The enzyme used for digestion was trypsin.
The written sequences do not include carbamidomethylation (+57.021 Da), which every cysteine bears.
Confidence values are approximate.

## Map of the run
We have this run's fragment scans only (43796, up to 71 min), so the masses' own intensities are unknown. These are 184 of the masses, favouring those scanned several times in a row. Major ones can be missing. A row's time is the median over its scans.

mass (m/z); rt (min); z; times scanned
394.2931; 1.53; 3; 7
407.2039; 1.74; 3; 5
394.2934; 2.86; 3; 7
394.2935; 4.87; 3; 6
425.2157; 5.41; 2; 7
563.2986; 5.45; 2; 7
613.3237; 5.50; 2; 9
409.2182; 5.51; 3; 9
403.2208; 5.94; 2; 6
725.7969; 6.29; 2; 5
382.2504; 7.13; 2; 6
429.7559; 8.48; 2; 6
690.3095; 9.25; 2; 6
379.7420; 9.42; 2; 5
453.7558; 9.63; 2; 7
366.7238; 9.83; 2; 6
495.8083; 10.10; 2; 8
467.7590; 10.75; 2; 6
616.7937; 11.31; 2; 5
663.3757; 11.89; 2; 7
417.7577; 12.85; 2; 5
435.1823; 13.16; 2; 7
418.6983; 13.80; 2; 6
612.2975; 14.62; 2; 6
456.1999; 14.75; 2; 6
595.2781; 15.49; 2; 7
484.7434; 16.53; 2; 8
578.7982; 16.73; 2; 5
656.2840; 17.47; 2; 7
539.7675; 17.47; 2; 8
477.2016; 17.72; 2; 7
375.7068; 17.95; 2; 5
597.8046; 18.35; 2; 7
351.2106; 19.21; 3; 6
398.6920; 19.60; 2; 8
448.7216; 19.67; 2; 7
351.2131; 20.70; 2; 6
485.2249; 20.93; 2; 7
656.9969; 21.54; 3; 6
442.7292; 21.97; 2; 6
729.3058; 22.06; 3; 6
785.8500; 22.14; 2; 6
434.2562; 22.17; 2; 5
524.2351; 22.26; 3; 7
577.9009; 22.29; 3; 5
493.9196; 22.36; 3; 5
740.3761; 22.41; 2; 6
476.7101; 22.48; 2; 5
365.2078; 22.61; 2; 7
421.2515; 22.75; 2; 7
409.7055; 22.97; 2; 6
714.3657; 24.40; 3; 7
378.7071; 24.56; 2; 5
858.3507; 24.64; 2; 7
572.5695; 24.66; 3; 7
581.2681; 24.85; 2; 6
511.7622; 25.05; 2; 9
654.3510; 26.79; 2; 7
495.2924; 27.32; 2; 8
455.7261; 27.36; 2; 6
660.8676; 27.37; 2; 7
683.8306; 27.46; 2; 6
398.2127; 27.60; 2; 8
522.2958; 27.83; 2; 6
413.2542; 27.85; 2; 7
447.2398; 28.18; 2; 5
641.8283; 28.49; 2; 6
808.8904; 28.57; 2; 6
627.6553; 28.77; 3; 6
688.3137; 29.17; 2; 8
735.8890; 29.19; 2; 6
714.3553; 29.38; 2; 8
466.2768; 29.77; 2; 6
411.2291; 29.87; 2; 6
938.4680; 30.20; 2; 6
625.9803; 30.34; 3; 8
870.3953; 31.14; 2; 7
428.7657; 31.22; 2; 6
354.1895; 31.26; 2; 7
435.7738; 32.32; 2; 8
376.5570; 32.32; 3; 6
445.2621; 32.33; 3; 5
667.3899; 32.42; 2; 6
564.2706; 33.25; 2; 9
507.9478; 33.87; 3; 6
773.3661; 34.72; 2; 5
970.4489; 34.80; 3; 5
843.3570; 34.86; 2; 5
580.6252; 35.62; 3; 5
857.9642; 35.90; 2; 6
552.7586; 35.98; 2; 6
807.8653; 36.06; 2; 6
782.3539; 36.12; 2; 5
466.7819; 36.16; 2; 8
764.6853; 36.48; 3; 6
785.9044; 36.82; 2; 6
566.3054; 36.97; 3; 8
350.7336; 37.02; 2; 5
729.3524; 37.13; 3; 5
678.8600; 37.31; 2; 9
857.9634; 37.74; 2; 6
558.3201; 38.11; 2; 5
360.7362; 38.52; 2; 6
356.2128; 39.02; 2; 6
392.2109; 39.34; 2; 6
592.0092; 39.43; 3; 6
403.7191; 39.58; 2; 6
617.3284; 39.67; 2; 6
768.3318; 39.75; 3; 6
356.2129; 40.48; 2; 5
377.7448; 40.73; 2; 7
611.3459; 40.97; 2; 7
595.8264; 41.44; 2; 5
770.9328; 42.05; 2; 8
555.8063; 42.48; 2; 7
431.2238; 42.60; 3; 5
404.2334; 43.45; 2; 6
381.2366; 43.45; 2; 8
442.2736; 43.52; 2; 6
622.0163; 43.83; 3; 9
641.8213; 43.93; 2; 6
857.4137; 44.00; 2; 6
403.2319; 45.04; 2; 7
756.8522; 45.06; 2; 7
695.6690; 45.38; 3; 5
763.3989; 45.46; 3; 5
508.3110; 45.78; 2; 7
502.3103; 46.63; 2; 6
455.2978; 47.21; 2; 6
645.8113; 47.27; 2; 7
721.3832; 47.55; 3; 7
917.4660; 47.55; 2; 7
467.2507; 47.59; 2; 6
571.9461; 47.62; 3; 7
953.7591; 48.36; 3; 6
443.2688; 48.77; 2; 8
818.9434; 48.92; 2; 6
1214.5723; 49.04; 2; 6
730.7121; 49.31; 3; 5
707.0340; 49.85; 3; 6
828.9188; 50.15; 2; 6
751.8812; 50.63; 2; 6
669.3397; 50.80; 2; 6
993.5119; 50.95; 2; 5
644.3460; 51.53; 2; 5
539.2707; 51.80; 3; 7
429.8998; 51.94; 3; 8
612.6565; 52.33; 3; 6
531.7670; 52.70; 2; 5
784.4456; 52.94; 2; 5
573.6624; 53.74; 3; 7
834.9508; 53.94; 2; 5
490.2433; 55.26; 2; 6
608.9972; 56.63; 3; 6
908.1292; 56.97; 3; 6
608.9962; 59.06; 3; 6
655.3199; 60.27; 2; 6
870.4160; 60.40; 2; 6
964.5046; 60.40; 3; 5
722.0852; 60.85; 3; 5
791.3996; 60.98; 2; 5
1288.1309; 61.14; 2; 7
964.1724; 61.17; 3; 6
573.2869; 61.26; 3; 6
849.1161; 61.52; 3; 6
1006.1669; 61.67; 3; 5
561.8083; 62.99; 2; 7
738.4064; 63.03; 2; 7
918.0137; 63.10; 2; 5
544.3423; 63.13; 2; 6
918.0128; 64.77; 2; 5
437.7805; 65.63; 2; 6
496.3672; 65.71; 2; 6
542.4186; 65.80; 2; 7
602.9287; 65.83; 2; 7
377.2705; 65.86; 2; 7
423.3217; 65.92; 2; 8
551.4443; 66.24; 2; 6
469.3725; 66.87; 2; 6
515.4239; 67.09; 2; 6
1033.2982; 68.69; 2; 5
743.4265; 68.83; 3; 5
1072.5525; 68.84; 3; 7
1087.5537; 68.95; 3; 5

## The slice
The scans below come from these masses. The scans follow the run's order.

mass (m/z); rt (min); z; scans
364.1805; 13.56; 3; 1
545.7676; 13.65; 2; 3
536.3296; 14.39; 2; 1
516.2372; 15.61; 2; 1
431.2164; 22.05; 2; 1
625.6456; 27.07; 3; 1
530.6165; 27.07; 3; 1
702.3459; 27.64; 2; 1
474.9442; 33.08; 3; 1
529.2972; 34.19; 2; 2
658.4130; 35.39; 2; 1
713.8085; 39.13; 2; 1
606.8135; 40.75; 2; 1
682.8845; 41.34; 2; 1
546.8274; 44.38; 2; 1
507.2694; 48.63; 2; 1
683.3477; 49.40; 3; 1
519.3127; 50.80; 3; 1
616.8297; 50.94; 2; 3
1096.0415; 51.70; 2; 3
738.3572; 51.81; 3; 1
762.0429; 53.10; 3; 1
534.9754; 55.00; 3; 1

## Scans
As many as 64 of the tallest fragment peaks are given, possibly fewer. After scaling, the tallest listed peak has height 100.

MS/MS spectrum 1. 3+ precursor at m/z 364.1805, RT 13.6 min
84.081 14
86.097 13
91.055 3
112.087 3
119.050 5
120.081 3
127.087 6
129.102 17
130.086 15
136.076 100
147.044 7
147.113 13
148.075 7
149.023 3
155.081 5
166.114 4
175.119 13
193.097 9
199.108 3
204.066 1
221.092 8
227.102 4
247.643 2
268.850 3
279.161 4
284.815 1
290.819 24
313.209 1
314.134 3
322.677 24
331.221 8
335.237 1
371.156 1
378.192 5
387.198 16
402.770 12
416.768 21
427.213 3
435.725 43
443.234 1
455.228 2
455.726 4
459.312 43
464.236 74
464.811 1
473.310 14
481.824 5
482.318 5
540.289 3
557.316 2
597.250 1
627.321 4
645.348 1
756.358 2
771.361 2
Assigned peaks:
136.076: imm Y
464.236: y8^2
435.725: y7^2
322.677: y5^2
290.819: y7^3
387.198: y6^2
175.119: y1
193.097: a2
221.092: b2
331.221: y2
127.087: internal-GP-CO
378.192: y6-H2O^2
155.081: internal-GP
227.102: internal-PE
166.114: y2^2
455.726: y8-NH3^2
279.161: y4^2
627.321: y5-NH3
199.108: internal-PE-CO
112.087: imm R-NH3
427.213: y7-NH3^2
540.289: y4-NH3
314.134: internal-PES
756.358: y6-NH3
455.228: y8-H2O^2
557.316: y4
313.209: y2-H2O
443.234: y3-NH3
371.156: internal-GPES
Proposed sequence: YGPESPERR
Confidence in the match: confident

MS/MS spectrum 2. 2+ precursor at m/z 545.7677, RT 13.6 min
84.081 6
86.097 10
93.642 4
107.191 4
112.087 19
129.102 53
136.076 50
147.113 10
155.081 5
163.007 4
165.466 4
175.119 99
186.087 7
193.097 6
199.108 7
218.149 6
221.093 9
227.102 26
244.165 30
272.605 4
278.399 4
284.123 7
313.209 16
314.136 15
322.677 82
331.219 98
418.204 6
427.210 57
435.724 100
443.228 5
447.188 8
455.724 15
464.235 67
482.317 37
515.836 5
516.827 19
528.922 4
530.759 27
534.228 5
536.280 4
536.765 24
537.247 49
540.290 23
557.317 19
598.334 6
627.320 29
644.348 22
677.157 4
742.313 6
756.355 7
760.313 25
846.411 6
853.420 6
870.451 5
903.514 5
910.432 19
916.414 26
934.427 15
Same neutral mass as scan 1, at another charge and at about the same time. The peaks in common include that scan's b2, y1, y2, y4, y5^2, y7^2 and y8^2.
Assigned peaks:
435.724: y7^2
175.119: y1
331.219: y2
322.677: y5^2
464.235: y8^2
427.210: y7-NH3^2
136.076: imm Y
537.247: precursor-NH3^2
627.320: y5-NH3
227.102: internal-PE
916.414: b8
760.313: b7
536.765: precursor-H2O^2
540.290: y4-NH3
644.348: y5
557.317: y4
910.432: y8-NH3
112.087: imm R-NH3
313.209: y2-H2O
455.724: y8-NH3^2
314.136: internal-PES
221.093: b2
447.188: b4
199.108: internal-PE-CO
756.355: y6-NH3
284.123: internal-GPE
742.313: b7-H2O
193.097: a2
853.420: y7-NH3
155.081: internal-GP
870.451: y7
Proposed sequence: YGPESPERR
Confidence in the match: confident

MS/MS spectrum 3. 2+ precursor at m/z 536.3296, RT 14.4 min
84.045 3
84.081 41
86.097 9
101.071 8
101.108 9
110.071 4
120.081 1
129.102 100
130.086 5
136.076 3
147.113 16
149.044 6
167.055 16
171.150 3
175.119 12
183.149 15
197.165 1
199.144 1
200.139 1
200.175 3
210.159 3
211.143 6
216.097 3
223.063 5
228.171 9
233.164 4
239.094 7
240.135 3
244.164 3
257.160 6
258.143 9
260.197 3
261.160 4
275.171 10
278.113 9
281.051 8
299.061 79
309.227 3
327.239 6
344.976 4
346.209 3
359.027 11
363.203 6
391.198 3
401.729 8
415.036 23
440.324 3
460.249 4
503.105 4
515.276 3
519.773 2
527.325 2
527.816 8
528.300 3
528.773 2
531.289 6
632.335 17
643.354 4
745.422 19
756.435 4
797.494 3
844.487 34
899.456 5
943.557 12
Assigned peaks:
129.102: y1-H2O
84.081: imm K-NH3
844.487: y8
745.422: y7
632.335: y6
147.113: y1
943.557: y9
275.171: y2
258.143: y2-NH3
228.171: b2
86.097: imm L/I
101.108: a1
527.816: precursor-NH3^2
101.071: imm Q
257.160: y2-H2O
327.239: b3
531.289: y5
211.143: b2-NH3
130.086: y1-NH3
460.249: y4
210.159: b2-H2O
84.045: imm Q-NH3
346.209: y3
440.324: b4
309.227: b3-H2O
200.175: a2
797.494: b8
527.325: precursor-H2O^2
Proposed sequence: KVVLTANAQK
Confidence in the match: confident

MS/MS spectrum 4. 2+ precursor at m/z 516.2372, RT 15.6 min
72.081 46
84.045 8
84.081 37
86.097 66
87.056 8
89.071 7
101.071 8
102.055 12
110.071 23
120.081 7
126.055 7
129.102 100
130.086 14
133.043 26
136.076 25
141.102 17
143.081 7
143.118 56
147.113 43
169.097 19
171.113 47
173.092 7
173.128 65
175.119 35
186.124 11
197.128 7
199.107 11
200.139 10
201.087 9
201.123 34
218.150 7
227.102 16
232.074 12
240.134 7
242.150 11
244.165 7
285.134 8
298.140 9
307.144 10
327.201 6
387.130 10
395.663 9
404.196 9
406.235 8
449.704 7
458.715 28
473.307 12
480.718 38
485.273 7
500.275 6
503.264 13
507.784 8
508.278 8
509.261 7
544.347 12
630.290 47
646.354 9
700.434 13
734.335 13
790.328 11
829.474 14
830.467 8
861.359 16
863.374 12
Assigned peaks:
129.102: y1-H2O
72.081: imm V
147.113: y1
480.718: y8^2
84.081: imm K-NH3
133.043: imm C(cam)
169.097: b2
141.102: a2
130.086: y1-NH3
503.264: y4
734.335: y6
863.374: y7
102.055: imm E
307.144: y2
298.140: b3
84.045: imm E-H2O
Proposed sequence: APEACPVCK
Confidence in the match: confident

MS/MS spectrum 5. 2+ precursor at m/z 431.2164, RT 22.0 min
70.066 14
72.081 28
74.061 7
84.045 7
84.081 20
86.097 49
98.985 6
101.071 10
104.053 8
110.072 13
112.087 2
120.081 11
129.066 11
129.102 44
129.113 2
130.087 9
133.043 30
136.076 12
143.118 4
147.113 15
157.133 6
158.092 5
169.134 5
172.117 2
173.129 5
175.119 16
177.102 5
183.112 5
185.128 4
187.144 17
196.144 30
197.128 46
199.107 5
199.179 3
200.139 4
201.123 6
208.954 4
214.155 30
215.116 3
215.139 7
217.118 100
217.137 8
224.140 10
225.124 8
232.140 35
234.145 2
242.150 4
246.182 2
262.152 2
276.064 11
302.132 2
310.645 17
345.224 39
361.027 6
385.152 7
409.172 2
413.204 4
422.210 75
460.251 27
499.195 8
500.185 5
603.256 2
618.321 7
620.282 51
Assigned peaks:
422.210: precursor-H2O^2
620.282: y5
86.097: imm L/I
345.224: y3
232.140: y2
133.043: imm C(cam)
214.155: a2
460.251: y4
310.645: y5^2
175.119: y1
276.064: internal-CD
224.140: b2-H2O
101.071: a1
225.124: b2-NH3
499.195: b4-H2O
84.045: imm Q-NH3
385.152: b3-NH3
500.185: b4-NH3
158.092: y1-NH3
242.150: b2
215.116: y2-NH3
302.132: y5-NH3^2
112.087: imm R-NH3
129.113: imm R
603.256: y5-NH3
Proposed sequence: QICDIGR
Confidence in the match: confident

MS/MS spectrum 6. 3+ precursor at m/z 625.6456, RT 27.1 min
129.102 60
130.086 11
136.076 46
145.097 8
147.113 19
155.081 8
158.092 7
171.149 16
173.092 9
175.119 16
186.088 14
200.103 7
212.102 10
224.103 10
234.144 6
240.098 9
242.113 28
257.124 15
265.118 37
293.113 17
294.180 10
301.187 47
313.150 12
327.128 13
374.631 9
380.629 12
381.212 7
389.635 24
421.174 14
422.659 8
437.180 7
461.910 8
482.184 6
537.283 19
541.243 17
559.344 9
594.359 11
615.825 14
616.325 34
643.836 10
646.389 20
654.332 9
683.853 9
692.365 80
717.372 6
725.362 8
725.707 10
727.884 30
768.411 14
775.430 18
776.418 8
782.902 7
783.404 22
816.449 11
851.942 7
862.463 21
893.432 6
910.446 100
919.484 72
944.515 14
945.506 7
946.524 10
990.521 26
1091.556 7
Assigned peaks:
692.365: y12^2
136.076: imm Y
265.118: a2
727.884: y13^2
783.404: y14-NH3^2
293.113: b2
175.119: y1
944.515: y8
421.174: b3
327.128: internal-PND
816.449: y7
643.836: y11^2
683.853: y12-NH3^2
782.902: y14-H2O^2
158.092: y1-NH3
Proposed sequence: YEQAPNDIQEKEIAAR
Confidence in the match: possible
Runners-up: YEQAPNDIQAKEIEAR, unlikely
More than one sequence is compatible with the scan.

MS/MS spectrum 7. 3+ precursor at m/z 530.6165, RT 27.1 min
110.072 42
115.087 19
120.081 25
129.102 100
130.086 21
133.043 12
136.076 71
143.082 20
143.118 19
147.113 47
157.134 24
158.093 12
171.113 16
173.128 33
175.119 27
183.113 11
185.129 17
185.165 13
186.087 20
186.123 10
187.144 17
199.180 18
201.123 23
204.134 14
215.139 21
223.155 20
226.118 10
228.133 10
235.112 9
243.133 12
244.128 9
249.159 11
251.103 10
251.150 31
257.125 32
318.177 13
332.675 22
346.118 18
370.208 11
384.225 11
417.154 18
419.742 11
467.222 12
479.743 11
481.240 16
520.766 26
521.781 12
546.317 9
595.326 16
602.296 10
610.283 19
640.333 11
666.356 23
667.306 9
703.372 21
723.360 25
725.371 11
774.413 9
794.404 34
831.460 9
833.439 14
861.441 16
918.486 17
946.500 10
Assigned peaks:
129.102: y1-H2O
136.076: imm Y
147.113: y1
110.072: imm H
794.404: y7
251.150: b2
723.360: y6
332.675: b6-H2O^2
130.086: y1-NH3
223.155: a2
610.283: y5
481.240: y4
204.134: y2
318.177: y3
467.222: b4
186.123: y2-H2O
Proposed sequence: HLTDKSLALEYNGK as its M+1 isotope
Confidence in the match: confident

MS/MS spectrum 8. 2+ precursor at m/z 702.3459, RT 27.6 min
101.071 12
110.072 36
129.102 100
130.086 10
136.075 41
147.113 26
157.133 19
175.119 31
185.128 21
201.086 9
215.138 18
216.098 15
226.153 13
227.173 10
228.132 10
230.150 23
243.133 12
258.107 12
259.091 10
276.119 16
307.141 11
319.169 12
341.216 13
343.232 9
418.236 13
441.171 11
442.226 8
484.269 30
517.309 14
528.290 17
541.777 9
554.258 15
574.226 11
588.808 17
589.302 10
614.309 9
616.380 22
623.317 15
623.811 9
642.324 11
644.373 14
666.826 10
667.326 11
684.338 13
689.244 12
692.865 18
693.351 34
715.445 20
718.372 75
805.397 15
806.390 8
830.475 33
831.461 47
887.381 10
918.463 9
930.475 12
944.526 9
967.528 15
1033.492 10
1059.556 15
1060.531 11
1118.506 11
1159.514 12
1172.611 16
Assigned peaks:
136.075: imm Y
110.072: imm H
693.351: precursor-H2O^2
830.475: y8
175.119: y1
484.269: y9^2
616.380: y6
715.445: y7
623.317: y11^2
967.528: y9
517.309: y5
418.236: y4
689.244: b6
319.169: y3
667.326: y12^2 iso1
574.226: b5
887.381: b8
666.826: y12^2
541.777: y10^2
614.309: y11-H2O^2
Proposed sequence: ASYDHDVVVVGSR
Confidence in the match: probable

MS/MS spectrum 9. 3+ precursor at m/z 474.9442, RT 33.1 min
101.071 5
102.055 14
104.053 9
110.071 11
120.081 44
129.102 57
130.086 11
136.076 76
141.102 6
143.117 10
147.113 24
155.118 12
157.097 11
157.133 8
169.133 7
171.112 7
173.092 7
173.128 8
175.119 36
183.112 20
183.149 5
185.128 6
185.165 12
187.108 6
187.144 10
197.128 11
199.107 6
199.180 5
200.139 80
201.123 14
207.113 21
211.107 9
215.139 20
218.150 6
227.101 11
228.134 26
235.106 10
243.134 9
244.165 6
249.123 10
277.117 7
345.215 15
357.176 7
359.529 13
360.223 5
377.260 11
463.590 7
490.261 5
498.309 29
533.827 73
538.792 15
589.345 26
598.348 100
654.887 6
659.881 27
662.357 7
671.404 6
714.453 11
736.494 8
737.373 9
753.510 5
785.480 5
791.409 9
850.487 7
Assigned peaks:
598.348: y11^2
200.139: a2
533.827: y10^2
175.119: y1
498.309: y9^2
589.345: y11-H2O^2
228.134: b2
102.055: imm E
377.260: y6^2
211.107: b2-NH3
357.176: b3
654.887: y12^2
753.510: y6
Proposed sequence: NLEAGANPIVLRR
Confidence in the match: confident

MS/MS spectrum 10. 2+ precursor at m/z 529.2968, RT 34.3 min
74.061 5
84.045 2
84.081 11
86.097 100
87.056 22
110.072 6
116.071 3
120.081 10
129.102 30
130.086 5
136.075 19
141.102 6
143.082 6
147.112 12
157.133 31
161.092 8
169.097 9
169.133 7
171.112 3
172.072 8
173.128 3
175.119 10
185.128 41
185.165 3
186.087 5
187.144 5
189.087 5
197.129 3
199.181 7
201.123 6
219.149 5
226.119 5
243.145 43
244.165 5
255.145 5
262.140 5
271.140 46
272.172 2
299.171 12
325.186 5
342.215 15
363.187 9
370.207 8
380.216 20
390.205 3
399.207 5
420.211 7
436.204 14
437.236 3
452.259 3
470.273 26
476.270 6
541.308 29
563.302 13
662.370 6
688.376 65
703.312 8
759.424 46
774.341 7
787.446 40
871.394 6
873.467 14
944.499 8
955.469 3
Assigned peaks:
86.097: imm L/I
759.424: y7
185.128: b2
157.133: a2
129.102: y1-H2O
87.056: imm N
380.216: y7^2
873.467: y8
563.302: y5
147.112: y1
299.171: b3
84.081: imm K-NH3
363.187: y3
944.499: y9
476.270: y4
662.370: y6
130.086: y1-NH3
74.061: imm T
262.140: y2
437.236: y8^2
Proposed sequence: LANPVSLTDK
Confidence in the match: confident

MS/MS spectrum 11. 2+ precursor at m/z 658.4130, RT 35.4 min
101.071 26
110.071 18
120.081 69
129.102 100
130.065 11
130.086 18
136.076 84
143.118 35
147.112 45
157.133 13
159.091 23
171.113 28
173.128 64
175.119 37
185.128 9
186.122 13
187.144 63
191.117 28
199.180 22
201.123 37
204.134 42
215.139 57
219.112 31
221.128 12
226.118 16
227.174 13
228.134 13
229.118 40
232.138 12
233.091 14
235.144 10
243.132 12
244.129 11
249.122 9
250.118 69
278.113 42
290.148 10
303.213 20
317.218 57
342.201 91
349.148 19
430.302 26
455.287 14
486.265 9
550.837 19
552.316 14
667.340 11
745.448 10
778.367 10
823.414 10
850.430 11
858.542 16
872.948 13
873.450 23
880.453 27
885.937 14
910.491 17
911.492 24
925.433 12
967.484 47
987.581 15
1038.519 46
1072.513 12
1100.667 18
Assigned peaks:
129.102: y1-H2O
187.144: a2
215.139: b2
147.112: y1
101.071: imm Q
550.837: y9^2
130.086: y1-NH3
1100.667: y9
858.542: y7
987.581: y8
Proposed sequence: TLLELQTIQKK as its M+1 isotope
Confidence in the match: likely

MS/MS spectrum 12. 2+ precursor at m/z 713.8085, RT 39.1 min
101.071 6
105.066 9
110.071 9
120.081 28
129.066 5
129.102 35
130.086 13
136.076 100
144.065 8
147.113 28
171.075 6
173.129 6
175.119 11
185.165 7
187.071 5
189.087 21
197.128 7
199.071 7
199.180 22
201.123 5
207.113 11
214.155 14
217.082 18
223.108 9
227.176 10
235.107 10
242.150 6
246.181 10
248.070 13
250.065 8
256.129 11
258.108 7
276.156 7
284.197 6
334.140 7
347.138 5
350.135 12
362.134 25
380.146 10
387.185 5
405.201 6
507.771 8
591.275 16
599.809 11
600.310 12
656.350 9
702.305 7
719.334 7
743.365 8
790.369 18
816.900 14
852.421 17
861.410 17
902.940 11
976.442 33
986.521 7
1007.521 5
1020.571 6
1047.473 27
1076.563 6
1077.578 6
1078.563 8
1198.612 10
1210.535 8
Assigned peaks:
136.076: imm Y
129.102: y1-H2O
976.442: y8
147.113: y1
1047.473: y9
362.134: b3-H2O
189.087: a2
790.369: y6
217.082: b2
861.410: y7
591.275: y4
130.086: y1-NH3
350.135: internal-YAD
207.113: internal-YA-CO
235.107: internal-YA
380.146: b3
1210.535: y10
199.071: b2-H2O
258.108: internal-ADA
702.305: y5-NH3
276.156: y2
719.334: y5
405.201: y3
101.071: imm Q
187.071: internal-AD
387.185: y3-H2O
Proposed sequence: DTYADAAQWEEK
Confidence in the match: confident

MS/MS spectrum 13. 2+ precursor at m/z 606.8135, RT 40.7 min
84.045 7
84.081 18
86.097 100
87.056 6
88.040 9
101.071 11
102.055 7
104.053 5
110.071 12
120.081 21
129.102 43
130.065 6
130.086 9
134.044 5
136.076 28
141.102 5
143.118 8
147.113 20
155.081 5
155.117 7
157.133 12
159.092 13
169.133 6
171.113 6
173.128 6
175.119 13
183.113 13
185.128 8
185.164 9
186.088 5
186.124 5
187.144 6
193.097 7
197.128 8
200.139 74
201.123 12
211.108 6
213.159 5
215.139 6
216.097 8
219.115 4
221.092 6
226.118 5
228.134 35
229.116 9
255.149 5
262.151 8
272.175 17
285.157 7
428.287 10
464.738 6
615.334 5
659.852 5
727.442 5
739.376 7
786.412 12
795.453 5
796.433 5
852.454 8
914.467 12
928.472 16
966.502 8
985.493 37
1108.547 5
Assigned peaks:
86.097: imm L/I
200.139: a2
985.493: y9
228.134: b2
928.472: y8
229.116: y2-H2O
88.040: imm D
966.502: b9
102.055: imm E
84.045: imm E-H2O
285.157: b3
87.056: a1
464.738: y8^2
211.108: b2-NH3
134.044: y1
Proposed sequence: NLGPLDREAID
Confidence in the match: possible

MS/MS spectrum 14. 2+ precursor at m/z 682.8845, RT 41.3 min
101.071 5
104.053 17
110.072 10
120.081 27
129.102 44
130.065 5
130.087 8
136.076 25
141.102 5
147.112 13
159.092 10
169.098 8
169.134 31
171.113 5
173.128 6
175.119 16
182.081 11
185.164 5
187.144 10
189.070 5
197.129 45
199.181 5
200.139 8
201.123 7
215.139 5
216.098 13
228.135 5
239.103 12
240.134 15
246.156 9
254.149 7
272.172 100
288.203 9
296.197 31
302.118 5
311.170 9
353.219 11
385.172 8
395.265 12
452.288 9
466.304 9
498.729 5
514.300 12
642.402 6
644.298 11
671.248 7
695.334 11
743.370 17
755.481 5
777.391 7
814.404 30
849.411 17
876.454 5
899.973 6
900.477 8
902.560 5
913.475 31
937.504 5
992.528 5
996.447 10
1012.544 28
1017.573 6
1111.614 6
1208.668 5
Assigned peaks:
272.172: y2
129.102: a2
296.197: internal-VPV
913.475: y8
814.404: y7
1012.544: y9
743.370: y6
175.119: y1
395.265: internal-VPVV
644.298: y5
353.219: b4
466.304: internal-PVVVA
452.288: b5
254.149: b3
1111.614: y10
101.071: imm Q
1208.668: y11
Proposed sequence: GVPVVVAVEQDPR
Confidence in the match: probable
Likely interfering peptide: APAAPATDPGM[+15.9949]MGY (2+, m/z 683.29): b2 169.098, y1 182.081, y2 239.103, b3 240.134, b4 311.170, b8 695.334, b10 849.411, b11 996.447

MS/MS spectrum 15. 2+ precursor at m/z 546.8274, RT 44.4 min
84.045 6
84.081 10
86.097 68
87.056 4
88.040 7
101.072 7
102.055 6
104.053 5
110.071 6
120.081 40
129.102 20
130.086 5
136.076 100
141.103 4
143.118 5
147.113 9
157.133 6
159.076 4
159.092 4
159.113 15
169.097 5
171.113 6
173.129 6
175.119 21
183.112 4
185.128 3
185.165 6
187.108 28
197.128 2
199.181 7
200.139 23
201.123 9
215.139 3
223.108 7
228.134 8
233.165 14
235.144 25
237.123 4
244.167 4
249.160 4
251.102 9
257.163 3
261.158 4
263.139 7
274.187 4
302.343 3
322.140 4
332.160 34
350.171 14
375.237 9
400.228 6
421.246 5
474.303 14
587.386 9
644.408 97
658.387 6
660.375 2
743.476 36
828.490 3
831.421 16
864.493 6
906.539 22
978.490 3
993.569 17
Assigned peaks:
136.076: imm Y
644.408: y6
86.097: imm L/I
743.476: y7
332.160: b3-H2O
187.108: b2
235.144: internal-YV-CO
906.539: y8
175.119: y1
993.569: y9
159.113: a2
350.171: b3
474.303: y4
587.386: y5
375.237: y3
251.102: internal-SY
201.123: internal-VT
223.108: internal-SY-CO
263.139: internal-YV
173.129: internal-VT-CO
171.113: internal-GL
169.097: b2-H2O
143.118: internal-GL-CO
274.187: y2
183.112: internal-VT-H2O
257.163: y2-NH3
Proposed sequence: VSYVGLVTVR
Confidence in the match: probable

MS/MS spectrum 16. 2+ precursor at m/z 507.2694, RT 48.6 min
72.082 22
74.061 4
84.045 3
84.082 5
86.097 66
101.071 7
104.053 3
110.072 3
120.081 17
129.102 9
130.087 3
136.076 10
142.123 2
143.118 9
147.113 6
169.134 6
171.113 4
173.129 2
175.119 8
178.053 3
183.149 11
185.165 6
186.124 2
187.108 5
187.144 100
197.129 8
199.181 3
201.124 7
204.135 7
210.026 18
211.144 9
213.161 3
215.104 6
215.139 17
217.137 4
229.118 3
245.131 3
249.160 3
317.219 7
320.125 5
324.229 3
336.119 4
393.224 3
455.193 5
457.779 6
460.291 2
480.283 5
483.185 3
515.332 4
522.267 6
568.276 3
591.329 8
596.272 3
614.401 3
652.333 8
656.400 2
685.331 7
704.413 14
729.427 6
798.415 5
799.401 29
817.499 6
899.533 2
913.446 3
Assigned peaks:
187.144: a2
86.097: imm L/I
799.401: y7
215.139: b2
120.081: imm F
136.076: imm Y
143.118: internal-LG-CO
129.102: y1-H2O
197.129: b2-H2O
652.333: y6
317.219: y3
204.135: y2
147.113: y1
480.283: y4
320.125: internal-FGD
187.108: y2-NH3
84.082: imm K-NH3
171.113: internal-LG
74.061: a1
336.119: internal-GDY
130.087: y1-NH3
483.185: internal-FGDY
186.124: y2-H2O
Proposed sequence: TIFGDYLGK
Confidence in the match: confident

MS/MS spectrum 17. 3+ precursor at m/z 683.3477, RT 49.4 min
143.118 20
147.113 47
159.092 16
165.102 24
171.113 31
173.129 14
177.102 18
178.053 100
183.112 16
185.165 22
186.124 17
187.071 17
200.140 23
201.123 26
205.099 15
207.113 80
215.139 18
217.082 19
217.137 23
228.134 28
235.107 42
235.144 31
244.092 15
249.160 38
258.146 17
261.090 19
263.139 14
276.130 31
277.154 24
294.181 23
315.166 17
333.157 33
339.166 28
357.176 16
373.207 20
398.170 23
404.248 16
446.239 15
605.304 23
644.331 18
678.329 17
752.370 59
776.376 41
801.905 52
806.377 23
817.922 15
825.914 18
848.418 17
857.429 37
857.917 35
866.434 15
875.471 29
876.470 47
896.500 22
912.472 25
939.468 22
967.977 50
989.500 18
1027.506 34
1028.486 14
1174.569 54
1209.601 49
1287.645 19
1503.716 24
Assigned peaks:
752.370: y12^2
1174.569: y9
801.905: y13^2
967.977: y16^2
147.113: y1
857.429: b8-NH3
1027.506: y8
333.157: internal-GFQ
171.113: b2
912.472: y7
1503.716: y12
939.468: y15^2
143.118: a2
1287.645: y10
644.331: y10^2
315.166: internal-QVS
258.146: y2-H2O
404.248: y3
446.239: b4
Proposed sequence: IGFQVSELFDEEHLKEK
Confidence in the match: confident

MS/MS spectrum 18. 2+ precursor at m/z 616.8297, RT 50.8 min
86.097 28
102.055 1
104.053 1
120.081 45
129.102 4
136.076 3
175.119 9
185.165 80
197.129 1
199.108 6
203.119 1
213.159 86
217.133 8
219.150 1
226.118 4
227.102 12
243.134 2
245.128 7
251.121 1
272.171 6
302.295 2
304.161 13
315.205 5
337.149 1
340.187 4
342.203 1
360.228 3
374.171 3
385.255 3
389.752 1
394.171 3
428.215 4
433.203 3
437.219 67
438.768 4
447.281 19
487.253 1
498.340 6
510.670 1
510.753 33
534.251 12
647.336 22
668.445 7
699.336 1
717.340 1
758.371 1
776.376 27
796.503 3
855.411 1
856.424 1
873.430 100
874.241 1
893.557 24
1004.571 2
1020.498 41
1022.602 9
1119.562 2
Assigned peaks:
873.430: y7
213.159: b2
185.165: a2
437.219: y7^2
120.081: imm F
1020.498: y8
510.753: y8^2
86.097: imm L/I
776.376: y6
647.336: y5
304.161: y2
534.251: y4
227.102: internal-PE
175.119: y1
217.133: internal-FP-CO
245.128: internal-FP
199.108: internal-PE-CO
340.187: internal-PEL
428.215: y7-H2O^2
360.228: b3
374.171: internal-FPE
433.203: y3
243.134: internal-EL
1119.562: y9
487.253: internal-FPEL
102.055: imm E
758.371: y6-H2O
Proposed sequence: LVFPELTEER
Confidence in the match: confident

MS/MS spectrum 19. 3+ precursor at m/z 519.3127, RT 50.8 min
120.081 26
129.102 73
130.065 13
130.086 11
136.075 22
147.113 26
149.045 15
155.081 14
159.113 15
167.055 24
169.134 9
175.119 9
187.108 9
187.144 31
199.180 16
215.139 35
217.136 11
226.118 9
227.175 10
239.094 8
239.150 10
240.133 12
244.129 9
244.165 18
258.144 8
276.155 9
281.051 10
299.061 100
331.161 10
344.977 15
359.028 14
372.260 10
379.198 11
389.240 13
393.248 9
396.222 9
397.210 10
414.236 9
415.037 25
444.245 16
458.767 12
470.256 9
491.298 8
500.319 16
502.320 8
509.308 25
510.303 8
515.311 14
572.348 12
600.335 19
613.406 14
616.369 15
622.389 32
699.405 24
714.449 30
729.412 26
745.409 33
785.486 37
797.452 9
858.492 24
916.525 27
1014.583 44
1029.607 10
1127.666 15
Assigned peaks:
129.102: y1-H2O
785.486: y7
622.389: b6-H2O
714.449: y6
916.525: y8
147.113: y1
509.308: b5-H2O
244.165: y2
500.319: y4
613.406: y5
515.311: y9^2
458.767: y8^2
130.086: y1-NH3
372.260: y3
397.210: b4-NH3
1029.607: y9
396.222: b4-H2O
414.236: b4
393.248: y7^2
Proposed sequence: QALTLLMATLQKPK
Confidence in the match: confident

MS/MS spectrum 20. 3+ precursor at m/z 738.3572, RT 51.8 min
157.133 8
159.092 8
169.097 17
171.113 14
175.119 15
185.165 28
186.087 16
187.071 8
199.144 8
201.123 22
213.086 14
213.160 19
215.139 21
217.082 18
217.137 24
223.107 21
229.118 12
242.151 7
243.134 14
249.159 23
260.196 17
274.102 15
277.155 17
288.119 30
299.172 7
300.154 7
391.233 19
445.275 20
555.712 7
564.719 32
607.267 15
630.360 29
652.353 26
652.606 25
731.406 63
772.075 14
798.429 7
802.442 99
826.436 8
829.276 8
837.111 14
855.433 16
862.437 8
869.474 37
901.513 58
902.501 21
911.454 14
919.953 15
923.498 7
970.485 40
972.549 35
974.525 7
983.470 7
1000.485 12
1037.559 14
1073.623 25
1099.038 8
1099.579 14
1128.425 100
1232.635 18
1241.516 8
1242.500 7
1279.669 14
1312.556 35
Assigned peaks:
1128.425: b11
802.442: y8
731.406: y7
901.513: y9
970.485: y19^2
1312.556: b13
972.549: y10
288.119: internal-GET
630.360: y6
215.139: internal-TI
445.275: y4
260.196: y2
186.087: internal-NA
855.433: y17^2
919.953: y18^2
274.102: b3
911.454: y18-NH3^2
171.113: internal-AV
187.071: internal-GE
1241.516: b12
242.151: internal-QI
299.172: internal-GQI
Proposed sequence: SGETEDSTIADIAVATNAGQIK with a sodium ion in place of a proton (+21.982 Da) (unlocalised)
Confidence in the match: probable

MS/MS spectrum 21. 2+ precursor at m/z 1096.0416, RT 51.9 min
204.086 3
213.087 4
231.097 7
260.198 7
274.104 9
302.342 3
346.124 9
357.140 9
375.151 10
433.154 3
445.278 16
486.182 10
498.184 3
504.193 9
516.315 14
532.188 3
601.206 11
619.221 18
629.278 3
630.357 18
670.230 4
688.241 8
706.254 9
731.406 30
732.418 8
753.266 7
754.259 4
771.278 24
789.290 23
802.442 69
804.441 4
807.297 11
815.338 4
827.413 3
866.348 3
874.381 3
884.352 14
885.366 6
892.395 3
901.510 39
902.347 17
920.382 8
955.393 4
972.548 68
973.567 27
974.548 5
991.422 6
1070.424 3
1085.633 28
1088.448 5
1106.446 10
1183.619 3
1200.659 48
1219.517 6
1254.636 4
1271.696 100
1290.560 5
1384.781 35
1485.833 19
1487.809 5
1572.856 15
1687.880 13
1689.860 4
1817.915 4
Relative to scan 20, this peptide measures about 21.98 Da lighter. Recurring here: that scan's b3, y2, y4, y6, y7, y8, y9 and y10. Shifted by that mass: that scan's b11 to 1106.446, b13 to 1290.560.
Assigned peaks:
1271.696: y13
802.442: y8
972.548: y10
1200.659: y12
901.510: y9
1384.781: y14
731.406: y7
1085.633: y11
789.290: b8-H2O
1485.833: y15
630.357: y6
619.221: b6
445.278: y4
1572.856: y16
516.315: y5
1687.880: y17
807.297: b8
601.206: b6-H2O
375.151: b4
486.182: b5-H2O
1106.446: b11
346.124: internal-TED
274.104: b3
357.140: b4-H2O
504.193: b5
706.254: b7
688.241: b7-H2O
920.382: b9
260.198: y2
231.097: internal-ET
991.422: b10
1088.448: b11-H2O
1290.560: b13
213.087: internal-ET-H2O
433.154: internal-TEDS
892.395: a9
Proposed sequence: SGETEDSTIADIAVATNAGQIK
Confidence in the match: confident

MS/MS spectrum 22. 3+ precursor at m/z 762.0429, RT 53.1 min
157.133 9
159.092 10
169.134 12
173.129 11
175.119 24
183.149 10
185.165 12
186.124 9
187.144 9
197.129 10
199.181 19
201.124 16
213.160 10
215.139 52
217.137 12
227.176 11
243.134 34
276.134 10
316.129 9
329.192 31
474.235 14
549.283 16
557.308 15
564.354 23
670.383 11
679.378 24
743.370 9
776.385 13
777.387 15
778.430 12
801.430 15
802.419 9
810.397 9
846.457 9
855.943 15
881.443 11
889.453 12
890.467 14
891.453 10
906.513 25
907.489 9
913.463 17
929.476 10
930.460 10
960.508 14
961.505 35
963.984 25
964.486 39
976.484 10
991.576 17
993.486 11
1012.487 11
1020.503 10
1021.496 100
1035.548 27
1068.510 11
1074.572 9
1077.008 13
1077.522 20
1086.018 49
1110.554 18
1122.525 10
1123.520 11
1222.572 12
Assigned peaks:
1021.496: y17^2
215.139: a2
1086.018: y18^2
964.486: y16^2 iso1
243.134: b2
1035.548: y9
963.984: y16^2
906.513: y8
679.378: y5
175.119: y1
564.354: y4
199.181: internal-II-CO
913.463: y15^2
855.943: y14^2
1077.008: y18-H2O^2
1012.487: y17-H2O^2
227.176: internal-II
Proposed sequence: IEDTDQERYVEGAVDIIYR
Confidence in the match: confident
Likely interfering peptide: AGFMTTIHAYTGTQMLLDGPR (3+, m/z 761.04): b3 276.134, y3 329.192, y5 557.308, y7 801.430

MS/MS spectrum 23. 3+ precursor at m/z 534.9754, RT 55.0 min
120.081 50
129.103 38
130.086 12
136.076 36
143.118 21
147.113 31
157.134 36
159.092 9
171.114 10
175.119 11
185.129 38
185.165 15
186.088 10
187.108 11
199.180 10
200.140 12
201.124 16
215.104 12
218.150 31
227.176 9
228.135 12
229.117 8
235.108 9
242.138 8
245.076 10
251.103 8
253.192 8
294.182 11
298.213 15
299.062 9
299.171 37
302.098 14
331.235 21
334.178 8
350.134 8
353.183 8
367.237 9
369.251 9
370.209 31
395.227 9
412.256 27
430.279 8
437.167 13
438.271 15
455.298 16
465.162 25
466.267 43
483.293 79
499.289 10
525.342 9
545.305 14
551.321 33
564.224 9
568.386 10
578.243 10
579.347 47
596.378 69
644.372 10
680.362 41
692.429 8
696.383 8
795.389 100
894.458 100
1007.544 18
Assigned peaks:
894.458: y8
795.389: y7
483.293: b5
596.378: b6
579.347: b6-NH3
466.267: b5-NH3
680.362: y6
185.129: b2
129.103: y1-H2O
299.171: internal-IAN
157.134: a2
136.076: imm Y
551.321: y5
218.150: y2
370.209: internal-AIAN
147.113: y1
412.256: internal-IANI
465.162: internal-DEGY
331.235: y3
1007.544: y9
201.124: y2-NH3
455.298: a5
298.213: b3
302.098: internal-DEG
200.140: y2-H2O
215.104: internal-VD
130.086: y1-NH3
228.135: internal-NI
187.108: internal-VD-CO
568.386: a6
186.088: internal-AN
199.180: internal-IL-CO
245.076: internal-DE
369.251: b4
227.176: internal-IL
350.134: internal-EGY
692.429: b7-NH3
334.178: internal-GYI
Proposed sequence: IAIANILVDEGYIAK
Confidence in the match: confident

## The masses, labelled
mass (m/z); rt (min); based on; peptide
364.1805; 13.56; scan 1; YGPESPERR
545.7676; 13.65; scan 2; YGPESPERR
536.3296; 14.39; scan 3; KVVLTANAQK
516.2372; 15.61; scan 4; APEACPVCK
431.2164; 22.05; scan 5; QICDIGR
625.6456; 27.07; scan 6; YEQAPNDIQEKEIAAR (uncertain)
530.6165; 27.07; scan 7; HLTDKSLALEYNGK as its M+1 isotope
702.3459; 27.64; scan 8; ASYDHDVVVVGSR
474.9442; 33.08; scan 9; NLEAGANPIVLRR
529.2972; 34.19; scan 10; LANPVSLTDK
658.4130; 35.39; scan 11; TLLELQTIQKK as its M+1 isotope (uncertain)
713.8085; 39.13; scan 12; DTYADAAQWEEK
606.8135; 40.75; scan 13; NLGPLDREAID (only a guess)
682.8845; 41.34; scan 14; GVPVVVAVEQDPR
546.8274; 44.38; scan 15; VSYVGLVTVR
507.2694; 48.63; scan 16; TIFGDYLGK
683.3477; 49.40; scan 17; IGFQVSELFDEEHLKEK
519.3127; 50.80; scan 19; QALTLLMATLQKPK
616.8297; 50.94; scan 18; LVFPELTEER
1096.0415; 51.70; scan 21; SGETEDSTIADIAVATNAGQIK
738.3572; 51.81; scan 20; SGETEDSTIADIAVATNAGQIK and a sodium ion in place of a proton (+21.982 Da), position not fixed by the fragments
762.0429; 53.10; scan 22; IEDTDQERYVEGAVDIIYR
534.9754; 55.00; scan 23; IAIANILVDEGYIAK